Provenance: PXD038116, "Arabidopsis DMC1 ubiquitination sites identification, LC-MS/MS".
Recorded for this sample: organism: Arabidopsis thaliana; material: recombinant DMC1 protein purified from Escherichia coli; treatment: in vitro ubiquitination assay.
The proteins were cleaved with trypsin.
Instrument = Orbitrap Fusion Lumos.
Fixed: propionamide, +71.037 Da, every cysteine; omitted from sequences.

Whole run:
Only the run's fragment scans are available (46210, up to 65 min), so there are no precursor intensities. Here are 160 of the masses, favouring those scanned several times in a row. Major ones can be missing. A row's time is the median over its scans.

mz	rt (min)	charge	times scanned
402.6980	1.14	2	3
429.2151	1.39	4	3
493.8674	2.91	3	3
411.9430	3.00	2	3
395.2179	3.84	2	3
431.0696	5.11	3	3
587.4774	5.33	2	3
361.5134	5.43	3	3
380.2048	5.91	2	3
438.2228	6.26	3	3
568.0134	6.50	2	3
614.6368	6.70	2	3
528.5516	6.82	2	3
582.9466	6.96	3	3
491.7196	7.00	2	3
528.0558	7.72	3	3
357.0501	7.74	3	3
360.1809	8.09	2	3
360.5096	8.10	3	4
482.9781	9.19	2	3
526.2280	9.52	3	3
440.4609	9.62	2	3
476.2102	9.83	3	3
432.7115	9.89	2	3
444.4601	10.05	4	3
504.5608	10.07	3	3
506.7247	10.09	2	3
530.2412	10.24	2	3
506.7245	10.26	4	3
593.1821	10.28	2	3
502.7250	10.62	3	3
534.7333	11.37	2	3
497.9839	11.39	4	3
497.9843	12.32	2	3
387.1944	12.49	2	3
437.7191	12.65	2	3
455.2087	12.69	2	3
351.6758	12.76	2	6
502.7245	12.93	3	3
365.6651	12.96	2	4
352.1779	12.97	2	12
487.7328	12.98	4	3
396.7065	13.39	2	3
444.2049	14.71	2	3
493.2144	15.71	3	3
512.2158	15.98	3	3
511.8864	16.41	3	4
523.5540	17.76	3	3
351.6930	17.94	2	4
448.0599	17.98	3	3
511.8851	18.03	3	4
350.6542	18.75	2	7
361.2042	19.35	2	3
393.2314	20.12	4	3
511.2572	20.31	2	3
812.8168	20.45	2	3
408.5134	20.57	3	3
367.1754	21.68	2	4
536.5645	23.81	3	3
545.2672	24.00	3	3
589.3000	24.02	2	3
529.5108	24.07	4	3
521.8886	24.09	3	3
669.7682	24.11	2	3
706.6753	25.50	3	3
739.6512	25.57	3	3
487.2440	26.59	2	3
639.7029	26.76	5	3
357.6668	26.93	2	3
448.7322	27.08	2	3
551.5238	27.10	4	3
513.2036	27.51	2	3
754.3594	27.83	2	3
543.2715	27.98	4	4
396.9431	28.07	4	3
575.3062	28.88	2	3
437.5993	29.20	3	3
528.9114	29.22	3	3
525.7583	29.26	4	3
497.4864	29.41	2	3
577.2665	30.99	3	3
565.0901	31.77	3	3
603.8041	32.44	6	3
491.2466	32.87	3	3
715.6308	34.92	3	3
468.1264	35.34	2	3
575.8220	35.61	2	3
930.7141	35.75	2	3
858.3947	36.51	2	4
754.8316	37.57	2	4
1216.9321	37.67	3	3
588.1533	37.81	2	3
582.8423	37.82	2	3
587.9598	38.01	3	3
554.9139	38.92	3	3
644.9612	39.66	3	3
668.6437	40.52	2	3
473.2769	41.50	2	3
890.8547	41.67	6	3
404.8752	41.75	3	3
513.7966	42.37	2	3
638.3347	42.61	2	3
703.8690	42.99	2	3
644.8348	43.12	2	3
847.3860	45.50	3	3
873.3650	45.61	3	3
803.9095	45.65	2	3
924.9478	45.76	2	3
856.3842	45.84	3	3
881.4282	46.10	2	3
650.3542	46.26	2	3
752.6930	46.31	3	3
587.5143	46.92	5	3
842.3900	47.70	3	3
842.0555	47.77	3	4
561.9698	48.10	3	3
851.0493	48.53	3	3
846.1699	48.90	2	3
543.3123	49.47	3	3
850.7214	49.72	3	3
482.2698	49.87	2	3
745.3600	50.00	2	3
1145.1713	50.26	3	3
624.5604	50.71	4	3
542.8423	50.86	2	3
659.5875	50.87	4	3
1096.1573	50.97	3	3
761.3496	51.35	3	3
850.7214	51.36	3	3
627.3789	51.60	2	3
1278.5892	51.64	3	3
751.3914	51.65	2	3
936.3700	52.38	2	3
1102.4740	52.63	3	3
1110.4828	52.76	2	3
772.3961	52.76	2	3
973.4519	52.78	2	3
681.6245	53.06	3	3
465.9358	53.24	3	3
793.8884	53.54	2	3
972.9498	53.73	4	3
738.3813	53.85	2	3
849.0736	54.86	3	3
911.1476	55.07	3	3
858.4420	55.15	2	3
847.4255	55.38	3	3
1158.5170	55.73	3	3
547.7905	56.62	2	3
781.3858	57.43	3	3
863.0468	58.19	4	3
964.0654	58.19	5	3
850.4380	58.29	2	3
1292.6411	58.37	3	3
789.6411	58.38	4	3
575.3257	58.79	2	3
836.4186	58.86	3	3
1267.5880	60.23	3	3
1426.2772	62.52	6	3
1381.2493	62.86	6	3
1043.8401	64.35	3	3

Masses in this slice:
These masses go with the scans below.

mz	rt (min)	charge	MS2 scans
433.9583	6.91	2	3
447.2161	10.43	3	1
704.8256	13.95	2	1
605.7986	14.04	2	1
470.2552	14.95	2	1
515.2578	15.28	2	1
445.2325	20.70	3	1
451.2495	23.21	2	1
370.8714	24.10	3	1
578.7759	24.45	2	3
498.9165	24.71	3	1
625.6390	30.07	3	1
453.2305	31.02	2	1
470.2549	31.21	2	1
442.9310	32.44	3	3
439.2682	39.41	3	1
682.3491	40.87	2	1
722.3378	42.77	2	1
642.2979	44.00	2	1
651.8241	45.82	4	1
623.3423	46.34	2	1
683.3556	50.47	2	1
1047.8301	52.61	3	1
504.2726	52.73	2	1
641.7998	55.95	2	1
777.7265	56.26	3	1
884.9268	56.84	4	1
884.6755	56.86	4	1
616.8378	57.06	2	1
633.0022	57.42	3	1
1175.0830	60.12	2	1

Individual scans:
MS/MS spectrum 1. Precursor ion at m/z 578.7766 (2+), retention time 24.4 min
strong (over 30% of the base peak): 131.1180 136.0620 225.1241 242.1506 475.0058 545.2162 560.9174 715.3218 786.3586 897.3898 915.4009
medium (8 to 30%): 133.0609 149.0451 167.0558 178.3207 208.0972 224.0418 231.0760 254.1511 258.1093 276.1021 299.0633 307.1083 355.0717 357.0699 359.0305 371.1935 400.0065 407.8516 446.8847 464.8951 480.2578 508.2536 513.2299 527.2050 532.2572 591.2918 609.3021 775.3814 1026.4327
Ranking:
1. LQEAGIHTCN [high, 99%]
Annotation:
ion	m/z
y1	133.0609
b2-NH3	225.1241
b2	242.1506
internal QE	258.1093
internal TC	276.1021
y2	307.1083
b3	371.1935
y9-H2O^2+	513.2299
y4-H2O	527.2050
y4	545.2162
y6	715.3218
y7	786.3586
y8-H2O	897.3898
y8	915.4009
y9-NH3	1026.4327

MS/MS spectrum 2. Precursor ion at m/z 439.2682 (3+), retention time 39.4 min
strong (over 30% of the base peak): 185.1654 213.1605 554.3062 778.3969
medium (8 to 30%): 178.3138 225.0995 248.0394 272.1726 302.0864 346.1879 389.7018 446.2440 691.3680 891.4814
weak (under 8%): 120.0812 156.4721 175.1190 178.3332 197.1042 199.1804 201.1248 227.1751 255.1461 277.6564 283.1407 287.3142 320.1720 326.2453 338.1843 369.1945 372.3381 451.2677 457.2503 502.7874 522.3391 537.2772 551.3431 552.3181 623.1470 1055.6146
Ranking:
1. VIVLLSHPANPR [high, 99%]
Annotation:
ion	m/z
y1	175.1190
a2	185.1654
internal SH-CO	197.1042
internal LL-CO	199.1804
internal LS	201.1248
b2	213.1605
internal SH	225.0995
internal LL	227.1751
y2-NH3	255.1461
y2	272.1726
y5^2+	277.6564
internal PAN	283.1407
internal LSH-H2O	320.1720
internal IVL	326.2453
internal LSH	338.1843
y6^2+	346.1879
y7^2+	389.7018
y8^2+	446.2440
internal LLSH	451.2677
y4	457.2503
y9^2+	502.7874
y5-NH3	537.2772
y10^2+	552.3181
y5	554.3062
y6	691.3680
y7	778.3969
y8	891.4814

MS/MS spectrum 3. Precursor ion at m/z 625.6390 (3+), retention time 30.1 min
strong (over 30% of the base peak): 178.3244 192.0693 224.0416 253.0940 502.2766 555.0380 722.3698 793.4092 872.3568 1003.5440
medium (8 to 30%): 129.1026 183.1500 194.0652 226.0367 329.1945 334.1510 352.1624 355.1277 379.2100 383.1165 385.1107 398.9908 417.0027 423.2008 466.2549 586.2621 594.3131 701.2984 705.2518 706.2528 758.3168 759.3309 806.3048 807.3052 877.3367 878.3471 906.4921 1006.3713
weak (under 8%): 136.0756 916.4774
Ranking:
1. HDVAYDGNPLAQQHGPR [high, 99%]
Annotation:
ion	m/z
imm Y	136.0756
b2	253.0940
y3	329.1945
b3-H2O	334.1510
b3	352.1624
b4	423.2008
y4	466.2549
y9^2+	502.2766
b5	586.2621
y5	594.3131
b6	701.2984
y6	722.3698
b7	758.3168
y7	793.4092
b8	872.3568
y8	906.4921
y9	1003.5440

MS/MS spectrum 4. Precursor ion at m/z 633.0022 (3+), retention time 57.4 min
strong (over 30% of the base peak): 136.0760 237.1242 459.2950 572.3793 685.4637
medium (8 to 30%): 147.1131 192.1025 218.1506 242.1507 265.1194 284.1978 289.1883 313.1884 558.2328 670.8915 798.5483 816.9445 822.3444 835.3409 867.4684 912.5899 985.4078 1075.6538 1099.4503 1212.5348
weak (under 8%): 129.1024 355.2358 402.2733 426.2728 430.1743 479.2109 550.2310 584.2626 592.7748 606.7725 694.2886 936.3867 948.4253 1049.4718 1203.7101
Ranking:
1. YTYEHQYNLLLGLAAK [high, 99%]
Annotation:
ion	m/z
y1-H2O	129.1024
imm Y	136.0760
y1	147.1131
y2	218.1506
a2	237.1242
internal GLA	242.1507
b2	265.1194
internal LLG	284.1978
y3	289.1883
internal GLAA	313.1884
internal LGLA	355.2358
y4	402.2733
internal YEH	430.1743
y5	459.2950
b8^2+	550.2310
internal YEHQ	558.2328
y6	572.3793
b9^2+	606.7725
y12^2+	670.8915
y7	685.4637
b5	694.2886
y8	798.5483
y14^2+	816.9445
b6	822.3444
y15^2+	867.4684
y9	912.5899
b7	985.4078
y10	1075.6538
b8	1099.4503
y11	1203.7101
b9	1212.5348

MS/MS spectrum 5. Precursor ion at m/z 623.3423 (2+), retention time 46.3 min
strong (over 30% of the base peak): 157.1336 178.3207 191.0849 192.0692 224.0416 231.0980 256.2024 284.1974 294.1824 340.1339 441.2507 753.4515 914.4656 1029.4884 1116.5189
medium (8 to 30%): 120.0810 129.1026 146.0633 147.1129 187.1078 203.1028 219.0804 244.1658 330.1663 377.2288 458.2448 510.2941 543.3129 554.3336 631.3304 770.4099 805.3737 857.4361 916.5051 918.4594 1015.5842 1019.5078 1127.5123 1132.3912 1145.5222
Ranking:
1. TEVYPIGIEPK [high, 99%]
Annotation:
ion	m/z
y1-H2O	129.1026
y1	147.1129
a2	203.1028
b2	231.0980
y2	244.1658
b3	330.1663
y7^2+	377.2288
y5	543.3129
y7	753.4515
y9	1015.5842

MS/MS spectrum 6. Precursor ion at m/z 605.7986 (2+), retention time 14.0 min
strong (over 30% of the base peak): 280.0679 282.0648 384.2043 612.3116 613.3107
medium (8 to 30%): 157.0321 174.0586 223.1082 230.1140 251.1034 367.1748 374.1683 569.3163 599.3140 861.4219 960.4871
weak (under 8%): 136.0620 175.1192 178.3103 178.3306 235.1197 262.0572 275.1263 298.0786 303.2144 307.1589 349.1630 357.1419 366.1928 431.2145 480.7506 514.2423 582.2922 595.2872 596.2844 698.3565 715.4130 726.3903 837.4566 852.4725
Ranking:
1. SYVYEHEKR [high, 99%]
Annotation:
ion	m/z
y1	175.1192
a2	223.1082
b2	251.1034
y2	303.2144
y6^2+	431.2145
y7^2+	480.7506
y4	569.3163
y5	698.3565
y6	861.4219
y7	960.4871

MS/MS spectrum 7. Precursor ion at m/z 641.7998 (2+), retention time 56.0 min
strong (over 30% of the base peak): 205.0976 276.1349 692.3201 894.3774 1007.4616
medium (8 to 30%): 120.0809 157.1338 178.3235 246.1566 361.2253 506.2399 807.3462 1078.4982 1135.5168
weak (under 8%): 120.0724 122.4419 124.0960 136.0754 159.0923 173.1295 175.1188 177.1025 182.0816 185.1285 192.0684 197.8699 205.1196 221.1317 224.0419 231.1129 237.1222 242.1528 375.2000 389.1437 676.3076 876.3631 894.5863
Ranking:
1. FGAISDWMEAR [high, 99%]
Annotation:
ion	m/z
imm F	120.0809
internal AI-CO	157.1338
imm W	159.0923
y1	175.1188
a2	177.1025
internal AI	185.1285
b2	205.0976
y2	246.1566
b3	276.1349
y3	375.2000
internal SDW	389.1437
y4	506.2399
y5	692.3201
y6	807.3462
y7-H2O	876.3631
y7	894.3774
y8	1007.4616
y9	1078.4982
y10	1135.5168

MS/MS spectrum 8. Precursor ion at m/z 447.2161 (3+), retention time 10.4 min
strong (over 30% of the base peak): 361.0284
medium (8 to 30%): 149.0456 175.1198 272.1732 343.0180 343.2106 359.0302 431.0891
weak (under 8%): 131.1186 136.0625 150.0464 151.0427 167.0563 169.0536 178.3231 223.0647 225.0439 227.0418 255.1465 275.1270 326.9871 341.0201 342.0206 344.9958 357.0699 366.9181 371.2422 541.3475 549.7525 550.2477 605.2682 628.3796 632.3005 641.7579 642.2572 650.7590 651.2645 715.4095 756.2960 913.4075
Ranking:
1. IQGQSGHSSDPAR [fairly high, 85%]
2. IQGQSGHSSDAPR [very low, 5%]
Annotation for the first candidate:
ion	m/z
y1	175.1198
y3	343.2106
y11^2+	549.7525
y12-NH3^2+	605.2682
y6	632.3005

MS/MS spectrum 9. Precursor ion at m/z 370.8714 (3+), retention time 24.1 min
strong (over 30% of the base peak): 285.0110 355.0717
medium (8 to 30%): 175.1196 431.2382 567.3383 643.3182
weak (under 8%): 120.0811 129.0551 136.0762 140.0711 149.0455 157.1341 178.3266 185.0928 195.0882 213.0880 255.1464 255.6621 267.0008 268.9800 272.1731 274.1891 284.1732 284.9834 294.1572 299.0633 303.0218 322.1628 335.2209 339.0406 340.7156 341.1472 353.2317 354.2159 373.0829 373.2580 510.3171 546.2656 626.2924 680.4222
Ranking:
1. ETEAIGHVVR [fairly high, 90%]
Annotation:
ion	m/z
y1	175.1196
b2-H2O	213.0880
y4^2+	255.6621
y2	274.1891
y5^2+	284.1732
y6^2+	340.7156
y3	373.2580
y4	510.3171
y5	567.3383
y6	680.4222

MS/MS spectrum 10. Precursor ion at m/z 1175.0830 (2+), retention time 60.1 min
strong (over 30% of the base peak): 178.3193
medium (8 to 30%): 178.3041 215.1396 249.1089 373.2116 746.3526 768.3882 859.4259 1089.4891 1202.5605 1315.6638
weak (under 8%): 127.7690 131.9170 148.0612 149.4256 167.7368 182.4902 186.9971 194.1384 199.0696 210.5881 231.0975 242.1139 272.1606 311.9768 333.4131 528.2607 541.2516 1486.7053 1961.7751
Ranking:
1. ITTGCQALDDLLGGGIETSAITE [fairly high, 90%]
Annotation:
ion	m/z
y1	148.0612
b2	215.1396
y2-H2O	231.0975
y2	249.1089
internal SAI	272.1606
b4	373.2116
b7	746.3526
b8	859.4259
b10	1089.4891
b11	1202.5605
b12	1315.6638
b15	1486.7053

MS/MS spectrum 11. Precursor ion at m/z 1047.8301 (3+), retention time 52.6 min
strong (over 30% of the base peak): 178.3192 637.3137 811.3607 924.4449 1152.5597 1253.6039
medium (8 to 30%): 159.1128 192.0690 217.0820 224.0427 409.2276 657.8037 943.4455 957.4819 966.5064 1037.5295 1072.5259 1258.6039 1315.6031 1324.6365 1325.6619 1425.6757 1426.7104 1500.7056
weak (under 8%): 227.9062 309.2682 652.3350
Ranking:
1. SVDPSRPVQYEGGGADTTATDIICPMYAR [fairly high, 90%]
Annotation:
ion	m/z
a2	159.1128
internal DT	217.0820
y5	637.3137
y6	811.3607
y7	924.4449
b9	966.5064
y8	1037.5295
y9	1152.5597
y10	1253.6039
b11	1258.6039
y11	1324.6365
y12	1425.6757
b15	1500.7056

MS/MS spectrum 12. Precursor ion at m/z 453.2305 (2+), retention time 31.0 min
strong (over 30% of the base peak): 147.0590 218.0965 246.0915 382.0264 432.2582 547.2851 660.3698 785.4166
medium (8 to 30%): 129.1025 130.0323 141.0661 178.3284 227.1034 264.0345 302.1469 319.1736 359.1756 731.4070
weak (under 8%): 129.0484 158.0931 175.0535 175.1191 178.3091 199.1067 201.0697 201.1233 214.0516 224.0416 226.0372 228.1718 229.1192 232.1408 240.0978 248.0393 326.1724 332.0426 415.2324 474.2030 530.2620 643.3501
Ranking:
1. CALDISGR [high, 99%]
Annotation:
ion	m/z
a1	147.0590
y1-NH3	158.0931
y1	175.1191
internal IS	201.1233
a2	218.0965
internal LD	229.1192
y2	232.1408
b2	246.0915
y3-NH3	302.1469
y3	319.1736
b3	359.1756
y4-NH3	415.2324
y4	432.2582
b4	474.2030
y5-NH3	530.2620
y5	547.2851
y6	660.3698
y7	731.4070

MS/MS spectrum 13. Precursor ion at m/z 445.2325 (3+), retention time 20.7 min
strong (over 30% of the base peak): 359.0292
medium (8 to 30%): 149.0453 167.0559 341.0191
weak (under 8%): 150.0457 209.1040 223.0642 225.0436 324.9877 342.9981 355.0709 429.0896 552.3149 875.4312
Ranking:
1. AHHLDAHYITR [fairly high, 90%]
Annotation:
ion	m/z
b2	209.1040
y4	552.3149
y7	875.4312

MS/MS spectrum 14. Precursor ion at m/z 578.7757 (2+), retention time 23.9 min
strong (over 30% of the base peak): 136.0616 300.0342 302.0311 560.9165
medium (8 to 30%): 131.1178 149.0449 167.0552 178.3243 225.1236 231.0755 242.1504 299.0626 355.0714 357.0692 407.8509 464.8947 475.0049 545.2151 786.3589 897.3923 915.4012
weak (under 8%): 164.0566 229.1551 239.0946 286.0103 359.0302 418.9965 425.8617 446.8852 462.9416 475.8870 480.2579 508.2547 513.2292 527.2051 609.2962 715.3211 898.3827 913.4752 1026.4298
The same precursor as scan 1. Shared peaks include that scan's b2, y4, y6, y7 and y8.
Ranking:
1. LQEAGIHTCN [fairly high, 90%]
Annotation:
ion	m/z
b2-NH3	225.1236
b2	242.1504
y9-H2O^2+	513.2292
y4-H2O	527.2051
y4	545.2151
y6	715.3211
y7	786.3589
y8-H2O	897.3923
y8-NH3	898.3827
y8	915.4012
y9-NH3	1026.4298

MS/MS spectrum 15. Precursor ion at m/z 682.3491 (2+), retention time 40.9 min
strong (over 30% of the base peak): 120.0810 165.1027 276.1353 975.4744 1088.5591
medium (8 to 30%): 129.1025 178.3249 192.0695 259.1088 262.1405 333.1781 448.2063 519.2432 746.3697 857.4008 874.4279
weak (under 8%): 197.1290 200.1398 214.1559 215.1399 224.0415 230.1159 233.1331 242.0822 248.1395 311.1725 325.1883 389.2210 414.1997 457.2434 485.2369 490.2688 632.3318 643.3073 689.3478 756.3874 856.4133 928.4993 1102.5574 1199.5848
Ranking:
1. FQITQGGIADAKD [high, 99%]
Annotation:
ion	m/z
imm F	120.0810
internal IT-H2O	197.1290
internal AK	200.1398
internal IT	215.1399
internal TQ	230.1159
a2	248.1395
b2-NH3	259.1088
y2	262.1405
b2	276.1353
y3	333.1781
b3	389.2210
y4	448.2063
b4	490.2688
y5	519.2432
y6	632.3318
y7	689.3478
y8	746.3697
y9-H2O	856.4133
y9-NH3	857.4008
y9	874.4279
y10	975.4744
y11	1088.5591
b11	1102.5574
y12-NH3	1199.5848

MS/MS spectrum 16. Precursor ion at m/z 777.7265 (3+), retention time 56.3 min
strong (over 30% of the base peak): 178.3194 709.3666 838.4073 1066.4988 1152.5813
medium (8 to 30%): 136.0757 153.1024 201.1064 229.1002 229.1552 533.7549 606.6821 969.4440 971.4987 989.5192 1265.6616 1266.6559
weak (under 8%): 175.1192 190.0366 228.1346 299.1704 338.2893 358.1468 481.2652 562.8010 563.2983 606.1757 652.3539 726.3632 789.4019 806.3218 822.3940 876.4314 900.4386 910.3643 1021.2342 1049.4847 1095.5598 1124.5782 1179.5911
Ranking:
1. LNAQPHGASLYLPMEGLNSYR [high, 99%]
Annotation:
ion	m/z
imm Y	136.0757
y1	175.1192
internal PM-CO	201.1064
b2	228.1346
internal PM	229.1002
b3	299.1704
internal PME	358.1468
y9^2+	533.7549
internal PHGASL	563.2983
y6	709.3666
b8	789.4019
y7	838.4073
b9	876.4314
y8	969.4440
b10-H2O	971.4987
b10	989.5192
y9-NH3	1049.4847
y9	1066.4988
b11	1152.5813
y10	1179.5911
b12	1265.6616
b12 iso1	1266.6559

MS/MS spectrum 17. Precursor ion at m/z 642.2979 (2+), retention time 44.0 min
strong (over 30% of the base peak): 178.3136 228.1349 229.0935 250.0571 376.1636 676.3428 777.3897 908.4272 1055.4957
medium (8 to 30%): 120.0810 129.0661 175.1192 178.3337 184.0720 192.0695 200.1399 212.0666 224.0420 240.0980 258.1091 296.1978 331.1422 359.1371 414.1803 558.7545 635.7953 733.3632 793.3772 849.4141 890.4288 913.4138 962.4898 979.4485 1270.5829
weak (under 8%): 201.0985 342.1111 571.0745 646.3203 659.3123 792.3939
Ranking:
1. NNFMTPEQFR [high, 99%]
Annotation:
ion	m/z
imm F	120.0810
y1	175.1192
a2	201.0985
b2-NH3	212.0666
b2	229.0935
internal EQ-H2O	240.0980
internal EQ	258.1091
b3-NH3	359.1371
b3	376.1636
y5-NH3	659.3123
y5	676.3428
y6	777.3897
y7	908.4272
y8	1055.4957

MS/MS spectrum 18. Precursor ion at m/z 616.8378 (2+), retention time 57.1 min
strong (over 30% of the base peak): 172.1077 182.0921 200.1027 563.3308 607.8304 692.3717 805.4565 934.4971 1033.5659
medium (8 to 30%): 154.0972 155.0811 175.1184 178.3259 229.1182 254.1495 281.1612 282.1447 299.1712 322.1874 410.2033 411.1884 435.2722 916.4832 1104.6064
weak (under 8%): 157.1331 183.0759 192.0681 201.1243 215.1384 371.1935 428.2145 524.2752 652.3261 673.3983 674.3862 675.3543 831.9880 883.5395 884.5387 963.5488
Ranking:
1. QAVEIEQLFR [high, 99%]
Annotation:
ion	m/z
a2	172.1077
y1	175.1184
b2-H2O	182.0921
b2-NH3	183.0759
b2	200.1027
internal VE-CO	201.1243
internal VE	229.1182
b3-H2O	281.1612
b3-NH3	282.1447
b3	299.1712
y2	322.1874
internal IEQ	371.1935
b4-H2O	410.2033
b4-NH3	411.1884
b4	428.2145
y3	435.2722
b5-NH3	524.2752
y4	563.3308
precursor-H2O^2+	607.8304
b6-H2O	652.3261
y5	692.3717
y6	805.4565
y7-H2O	916.4832
y7	934.4971
y8	1033.5659
y9	1104.6064

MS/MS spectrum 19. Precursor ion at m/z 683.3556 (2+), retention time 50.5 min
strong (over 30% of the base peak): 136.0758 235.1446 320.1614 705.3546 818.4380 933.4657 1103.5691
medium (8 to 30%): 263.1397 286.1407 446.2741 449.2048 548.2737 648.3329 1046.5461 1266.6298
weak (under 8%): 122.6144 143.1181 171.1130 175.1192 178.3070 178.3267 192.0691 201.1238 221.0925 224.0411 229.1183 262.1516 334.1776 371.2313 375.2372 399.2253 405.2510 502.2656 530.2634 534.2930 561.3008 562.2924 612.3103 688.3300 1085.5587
Ranking:
1. VYGLDIGSDAISR [high, 99%]
Annotation:
ion	m/z
imm Y	136.0758
internal GL-CO	143.1181
internal GL	171.1130
y1	175.1192
internal IS	201.1238
internal YG	221.0925
internal LD	229.1183
a2	235.1446
y2	262.1516
b2	263.1397
internal GLD	286.1407
b3	320.1614
internal YGL	334.1776
y3	375.2372
internal GLDI	399.2253
y4	446.2741
internal YGLD	449.2048
b5-H2O	530.2634
b5	548.2737
y5	561.3008
y6	648.3329
y7-NH3	688.3300
y7	705.3546
y8	818.4380
y9	933.4657
y10	1046.5461
y11-H2O	1085.5587
y11	1103.5691
y12	1266.6298

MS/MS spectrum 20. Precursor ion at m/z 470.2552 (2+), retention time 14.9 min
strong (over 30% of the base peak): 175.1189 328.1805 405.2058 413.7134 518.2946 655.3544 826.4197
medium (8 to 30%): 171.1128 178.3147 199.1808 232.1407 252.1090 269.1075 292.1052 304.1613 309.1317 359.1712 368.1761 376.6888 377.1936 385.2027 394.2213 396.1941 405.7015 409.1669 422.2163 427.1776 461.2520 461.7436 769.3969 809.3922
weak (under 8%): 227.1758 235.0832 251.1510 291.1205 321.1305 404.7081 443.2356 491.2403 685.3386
Ranking:
1. IGNHLTER [high, 99%]
Annotation:
ion	m/z
b2	171.1128
y1	175.1189
internal HL	251.1510
internal NH	252.1090
y2	304.1613
internal GNH	309.1317
y5^2+	328.1805
y6-NH3^2+	376.6888
y6^2+	385.2027
a4	394.2213
y7-H2O^2+	404.7081
y3	405.2058
y7^2+	413.7134
b4	422.2163
precursor-H2O^2+	461.2520
precursor-NH3^2+	461.7436
y4	518.2946
y5	655.3544
y6	769.3969
y7-NH3	809.3922
y7	826.4197

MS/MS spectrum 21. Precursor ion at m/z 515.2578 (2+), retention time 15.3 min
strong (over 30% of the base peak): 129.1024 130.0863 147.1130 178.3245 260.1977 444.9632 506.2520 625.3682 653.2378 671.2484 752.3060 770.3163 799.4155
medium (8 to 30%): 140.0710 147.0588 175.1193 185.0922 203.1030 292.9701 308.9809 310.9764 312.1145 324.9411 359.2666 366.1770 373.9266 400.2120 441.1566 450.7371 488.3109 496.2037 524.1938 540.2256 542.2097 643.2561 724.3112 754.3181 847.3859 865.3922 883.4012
Ranking:
1. ETCHEVLK [high, 99%]
Annotation:
ion	m/z
y1-H2O	129.1024
y1-NH3	130.0863
y1	147.1130
a2	203.1030
y2	260.1977
internal CH	312.1145
y3	359.2666
internal HEV	366.1770
y6^2+	400.2120
internal CHE	441.1566
y7^2+	450.7371
y4	488.3109
precursor-H2O^2+	506.2520
b4-H2O	524.1938
internal CHEV	540.2256
b4	542.2097
y5	625.3682
a5	643.2561
b5-H2O	653.2378
b5	671.2484
b6-H2O	752.3060
b6	770.3163
y6	799.4155
b7-H2O	865.3922
b7	883.4012

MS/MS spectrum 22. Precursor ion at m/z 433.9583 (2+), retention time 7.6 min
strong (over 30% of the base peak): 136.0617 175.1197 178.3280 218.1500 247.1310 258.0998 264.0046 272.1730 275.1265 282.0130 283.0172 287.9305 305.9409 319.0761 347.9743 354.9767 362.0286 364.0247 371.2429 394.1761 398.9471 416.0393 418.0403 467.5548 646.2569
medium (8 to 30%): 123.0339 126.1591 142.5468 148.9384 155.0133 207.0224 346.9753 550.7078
Ranking: no peptide assigned

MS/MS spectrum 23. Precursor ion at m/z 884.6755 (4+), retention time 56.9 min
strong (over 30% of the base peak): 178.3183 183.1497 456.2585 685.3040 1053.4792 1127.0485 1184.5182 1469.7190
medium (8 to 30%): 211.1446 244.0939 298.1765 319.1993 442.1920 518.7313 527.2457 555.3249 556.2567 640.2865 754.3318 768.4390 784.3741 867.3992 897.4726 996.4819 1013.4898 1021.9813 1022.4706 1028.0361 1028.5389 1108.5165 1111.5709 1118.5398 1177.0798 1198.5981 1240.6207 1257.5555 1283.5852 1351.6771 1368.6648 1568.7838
Ranking:
1. HISCQNEIGMVPISEEEVTQEDVENVVHTAK [high, 99%]
Annotation:
ion	m/z
internal PI-CO	183.1497
internal PI	211.1446
internal NE	244.0939
internal PIS	298.1765
y3	319.1993
b7^2+	442.1920
y4	456.2585
b9-NH3^2+	518.7313
b9^2+	527.2457
y5	555.3249
b5	640.2865
internal PISEEE	685.3040
b6	754.3318
y7	768.4390
y8	897.4726
y18^2+	1021.9813
b9	1053.4792
y10	1111.5709
y20-NH3^2+	1118.5398
y20^2+	1127.0485
b10	1184.5182
y11	1240.6207
b11	1283.5852
y12	1368.6648
y13	1469.7190
y14	1568.7838

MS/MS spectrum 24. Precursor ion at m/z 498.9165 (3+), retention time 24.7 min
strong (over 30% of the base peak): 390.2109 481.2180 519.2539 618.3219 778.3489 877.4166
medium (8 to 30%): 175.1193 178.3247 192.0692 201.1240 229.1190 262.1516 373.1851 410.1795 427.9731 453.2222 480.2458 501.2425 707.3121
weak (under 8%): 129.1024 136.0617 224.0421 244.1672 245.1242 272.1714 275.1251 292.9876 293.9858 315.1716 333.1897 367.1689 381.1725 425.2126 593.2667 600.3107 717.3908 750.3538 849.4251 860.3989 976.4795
Ranking:
1. ANSHAPEAVVEGASR [high, 99%]
Annotation:
ion	m/z
y1	175.1193
internal VE-CO	201.1240
internal VE	229.1190
a3	245.1242
y2	262.1516
y3	333.1897
y4-NH3	373.1851
y4	390.2109
b4	410.1795
a5	453.2222
b5	481.2180
y5-H2O	501.2425
y5	519.2539
y6-H2O	600.3107
y6	618.3219
b7	707.3121
y7	717.3908
a8	750.3538
b8	778.3489
a9	849.4251
b9-NH3	860.3989
b9	877.4166
b10	976.4795

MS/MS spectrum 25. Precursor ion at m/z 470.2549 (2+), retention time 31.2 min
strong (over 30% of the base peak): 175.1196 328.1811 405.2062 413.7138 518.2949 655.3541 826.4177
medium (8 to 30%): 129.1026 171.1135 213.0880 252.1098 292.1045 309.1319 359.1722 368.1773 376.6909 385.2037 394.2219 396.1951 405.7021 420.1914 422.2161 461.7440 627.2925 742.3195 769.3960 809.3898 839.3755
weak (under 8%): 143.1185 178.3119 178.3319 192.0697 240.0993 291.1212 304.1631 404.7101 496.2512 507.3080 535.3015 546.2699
Same precursor as scan 20, but 16 min later. Recurring here: that scan's y3, y4, y5, y5^2+, y6, y6^2+, y7 and y7^2+.
Ranking:
1. IGNHLTER [high, 99%]
Annotation:
ion	m/z
a2	143.1185
b2	171.1135
y1	175.1196
internal NH	252.1098
y2	304.1631
internal GNH	309.1319
y5^2+	328.1811
y6-NH3^2+	376.6909
y6^2+	385.2037
a4	394.2219
y7-H2O^2+	404.7101
y3	405.2062
y7^2+	413.7138
b4	422.2161
precursor-NH3^2+	461.7440
a5	507.3080
y4	518.2949
b5	535.3015
y5	655.3541
y6	769.3960
y7-NH3	809.3898
y7	826.4177

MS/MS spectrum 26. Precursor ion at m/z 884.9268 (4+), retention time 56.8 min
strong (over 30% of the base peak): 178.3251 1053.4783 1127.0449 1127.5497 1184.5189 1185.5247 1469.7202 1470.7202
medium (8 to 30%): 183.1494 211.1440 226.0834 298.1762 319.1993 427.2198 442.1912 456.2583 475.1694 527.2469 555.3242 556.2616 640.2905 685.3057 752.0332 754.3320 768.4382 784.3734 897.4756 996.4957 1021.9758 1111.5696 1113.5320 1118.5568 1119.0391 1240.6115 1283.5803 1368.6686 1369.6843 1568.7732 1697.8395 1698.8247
Ranking:
1. HISCQNEIGMVPISEEEVTQEDVENVVHTAK isolated at M+1 [high, 99%]
Annotation:
ion	m/z
internal PI-CO	183.1494
internal PI	211.1440
internal PIS	298.1762
y3	319.1993
internal PISE	427.2198
b7^2+	442.1912
y4	456.2583
internal SEEE	475.1694
b9^2+	527.2469
y5	555.3242
internal PISEE	556.2616
b5	640.2905
internal PISEEE	685.3057
b6	754.3320
y7	768.4382
y8	897.4756
y18^2+	1021.9758
b9	1053.4783
y10	1111.5696
y20-NH3^2+	1118.5568
y20^2+	1127.0449
y20^2+ iso1	1127.5497
b10	1184.5189
b10 iso1	1185.5247
y11	1240.6115
b11	1283.5803
y12	1368.6686
y13	1469.7202
y13 iso1	1470.7202
y14	1568.7732
y15	1697.8395

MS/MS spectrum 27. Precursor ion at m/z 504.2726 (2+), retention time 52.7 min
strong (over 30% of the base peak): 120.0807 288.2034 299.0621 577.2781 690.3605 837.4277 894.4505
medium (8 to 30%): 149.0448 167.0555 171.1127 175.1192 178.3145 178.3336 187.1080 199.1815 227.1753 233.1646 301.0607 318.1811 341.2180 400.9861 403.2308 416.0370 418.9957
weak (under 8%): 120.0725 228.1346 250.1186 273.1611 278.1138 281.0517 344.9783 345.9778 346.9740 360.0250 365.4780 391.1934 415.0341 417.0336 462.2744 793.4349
Ranking:
1. IGFLCDIR [high, 99%]
Annotation:
ion	m/z
imm F	120.0807
b2	171.1127
y1	175.1192
y2	288.2034
b3	318.1811
y3	403.2308
y4	577.2781
y5	690.3605
y6	837.4277
y7	894.4505

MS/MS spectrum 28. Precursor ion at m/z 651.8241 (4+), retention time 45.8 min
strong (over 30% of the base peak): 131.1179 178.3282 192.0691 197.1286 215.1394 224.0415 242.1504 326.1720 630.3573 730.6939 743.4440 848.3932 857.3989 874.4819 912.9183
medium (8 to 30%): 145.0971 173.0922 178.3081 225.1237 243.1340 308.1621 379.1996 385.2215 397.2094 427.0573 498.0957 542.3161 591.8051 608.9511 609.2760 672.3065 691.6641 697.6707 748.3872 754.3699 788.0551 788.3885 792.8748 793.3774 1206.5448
Ranking:
1. EITAVEDDHVVVDGNHMLAGQNLK [fairly high, 90%]
Annotation:
ion	m/z
internal TA-CO	145.0971
internal TA	173.0922
a2	215.1394
b2-H2O	225.1237
internal LAG	242.1504
b2	243.1340
b3-H2O	326.1720
b4-H2O	397.2094
y11^2+	591.8051
y6	630.3573
y19^3+	697.6707
y20^3+	730.6939
y7	743.4440
y14^2+	748.3872
y21^3+	754.3699
y22^3+	788.0551
y22^3+ iso1	788.3885
b16-NH3^2+	857.3989
y8	874.4819

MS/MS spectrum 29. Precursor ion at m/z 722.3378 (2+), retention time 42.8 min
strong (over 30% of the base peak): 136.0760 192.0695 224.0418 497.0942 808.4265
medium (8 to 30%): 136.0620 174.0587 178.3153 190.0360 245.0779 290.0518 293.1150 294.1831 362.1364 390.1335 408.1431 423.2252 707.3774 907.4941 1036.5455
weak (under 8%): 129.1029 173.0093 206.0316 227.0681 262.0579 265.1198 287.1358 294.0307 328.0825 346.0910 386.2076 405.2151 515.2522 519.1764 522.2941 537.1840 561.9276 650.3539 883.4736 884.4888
Ranking:
1. EDYEVTGGAVEFK [high, 99%]
Annotation:
ion	m/z
y1-H2O	129.1029
imm Y	136.0760
b2-H2O	227.0681
b2	245.0779
internal TGGA	287.1358
y2	294.1831
b3-H2O	390.1335
y3-H2O	405.2151
b3	408.1431
y3	423.2252
b4-H2O	519.1764
y4	522.2941
b4	537.1840
y6	650.3539
y7	707.3774
y8	808.4265
y9	907.4941
y10	1036.5455

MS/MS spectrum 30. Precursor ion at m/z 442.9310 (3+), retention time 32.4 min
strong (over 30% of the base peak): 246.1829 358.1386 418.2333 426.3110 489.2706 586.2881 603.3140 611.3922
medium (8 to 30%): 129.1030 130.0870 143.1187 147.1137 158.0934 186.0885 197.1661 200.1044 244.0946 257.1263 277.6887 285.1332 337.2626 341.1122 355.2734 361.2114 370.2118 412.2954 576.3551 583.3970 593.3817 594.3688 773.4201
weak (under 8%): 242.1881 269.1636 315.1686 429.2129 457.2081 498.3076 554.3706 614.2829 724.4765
Ranking:
1. KLIAQGINAGDVK [high, 99%]
Annotation:
ion	m/z
y1-H2O	129.1030
y1-NH3	130.0870
y1	147.1137
internal QG-CO	158.0934
internal QG	186.0885
internal AQ	200.1044
b2	242.1881
internal AGD	244.0946
y2	246.1829
internal AQG	257.1263
b5^2+	277.6887
b3-H2O	337.2626
b3	355.2734
internal NAGD	358.1386
y3	361.2114
internal IAQG	370.2118
y4	418.2333
b4	426.3110
y5	489.2706
b5	554.3706
a6	583.3970
y6-NH3	586.2881
b6-H2O	593.3817
b6-NH3	594.3688
y6	603.3140
b6	611.3922
b7	724.4765
y8	773.4201

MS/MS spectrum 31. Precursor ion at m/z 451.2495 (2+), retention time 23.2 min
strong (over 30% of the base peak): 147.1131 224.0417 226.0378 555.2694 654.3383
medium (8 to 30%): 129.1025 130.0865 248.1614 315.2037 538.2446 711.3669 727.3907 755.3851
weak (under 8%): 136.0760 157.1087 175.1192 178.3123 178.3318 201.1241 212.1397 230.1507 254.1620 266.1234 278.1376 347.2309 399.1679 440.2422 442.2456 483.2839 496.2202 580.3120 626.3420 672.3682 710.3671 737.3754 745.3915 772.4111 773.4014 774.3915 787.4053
Ranking:
1. RWPDISK [very low, 30%]
Annotation:
ion	m/z
y1-H2O	129.1025
y1-NH3	130.0865
y1	147.1131
internal IS	201.1241
b4^2+	278.1376
y3	347.2309
internal WPD	399.1679
b3	440.2422
precursor-H2O^2+	442.2456
b4-NH3	538.2446
b4	555.2694
a6	727.3907
b6-H2O	737.3754
y6	745.3915
b6	755.3851

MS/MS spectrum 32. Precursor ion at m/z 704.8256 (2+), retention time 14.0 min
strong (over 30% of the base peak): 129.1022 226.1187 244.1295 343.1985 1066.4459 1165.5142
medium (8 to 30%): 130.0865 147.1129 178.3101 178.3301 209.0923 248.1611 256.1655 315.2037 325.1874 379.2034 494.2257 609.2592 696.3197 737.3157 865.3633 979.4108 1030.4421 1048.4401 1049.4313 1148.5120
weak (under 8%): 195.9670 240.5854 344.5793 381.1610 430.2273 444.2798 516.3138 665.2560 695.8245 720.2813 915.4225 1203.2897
Ranking:
1. DKVSNQQDDMTK [high, 99%]
Annotation:
ion	m/z
y1-H2O	129.1022
y1-NH3	130.0865
y1	147.1129
b2-H2O	226.1187
b2	244.1295
y2	248.1611
a3	315.2037
b3-H2O	325.1874
b3	343.1985
y3	379.2034
b4	430.2273
y4	494.2257
y5	609.2592
precursor-H2O^2+	695.8245
precursor-NH3^2+	696.3197
y6-NH3	720.2813
y6	737.3157
y7	865.3633
b8	915.4225
y8	979.4108
b9	1030.4421
y9-H2O	1048.4401
y9-NH3	1049.4313
y9	1066.4459
y10	1165.5142

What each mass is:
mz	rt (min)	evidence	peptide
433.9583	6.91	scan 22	unknown
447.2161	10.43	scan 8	IQGQSGHSSDPAR
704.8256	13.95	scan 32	DKVSNQQDDMTK
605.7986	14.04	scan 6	SYVYEHEKR
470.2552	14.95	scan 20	IGNHLTER
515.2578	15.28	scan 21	ETCHEVLK
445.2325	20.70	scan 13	AHHLDAHYITR
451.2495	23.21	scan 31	RWPDISK (only a guess)
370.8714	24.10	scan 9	ETEAIGHVVR
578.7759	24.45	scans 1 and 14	LQEAGIHTCN
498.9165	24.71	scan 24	ANSHAPEAVVEGASR
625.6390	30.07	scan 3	HDVAYDGNPLAQQHGPR
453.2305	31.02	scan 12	CALDISGR
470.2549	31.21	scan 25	IGNHLTER
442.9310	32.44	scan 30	KLIAQGINAGDVK
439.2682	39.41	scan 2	VIVLLSHPANPR
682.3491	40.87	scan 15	FQITQGGIADAKD
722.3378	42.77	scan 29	EDYEVTGGAVEFK
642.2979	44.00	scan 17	NNFMTPEQFR
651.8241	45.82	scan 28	EITAVEDDHVVVDGNHMLAGQNLK
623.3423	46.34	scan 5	TEVYPIGIEPK
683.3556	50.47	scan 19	VYGLDIGSDAISR
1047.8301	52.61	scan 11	SVDPSRPVQYEGGGADTTATDIICPMYAR
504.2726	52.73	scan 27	IGFLCDIR
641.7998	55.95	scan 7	FGAISDWMEAR
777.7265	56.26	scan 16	LNAQPHGASLYLPMEGLNSYR
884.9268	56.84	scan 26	HISCQNEIGMVPISEEEVTQEDVENVVHTAK isolated at M+1
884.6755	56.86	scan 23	HISCQNEIGMVPISEEEVTQEDVENVVHTAK
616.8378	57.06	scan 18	QAVEIEQLFR
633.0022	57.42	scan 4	YTYEHQYNLLLGLAAK
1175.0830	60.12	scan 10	ITTGCQALDDLLGGGIETSAITE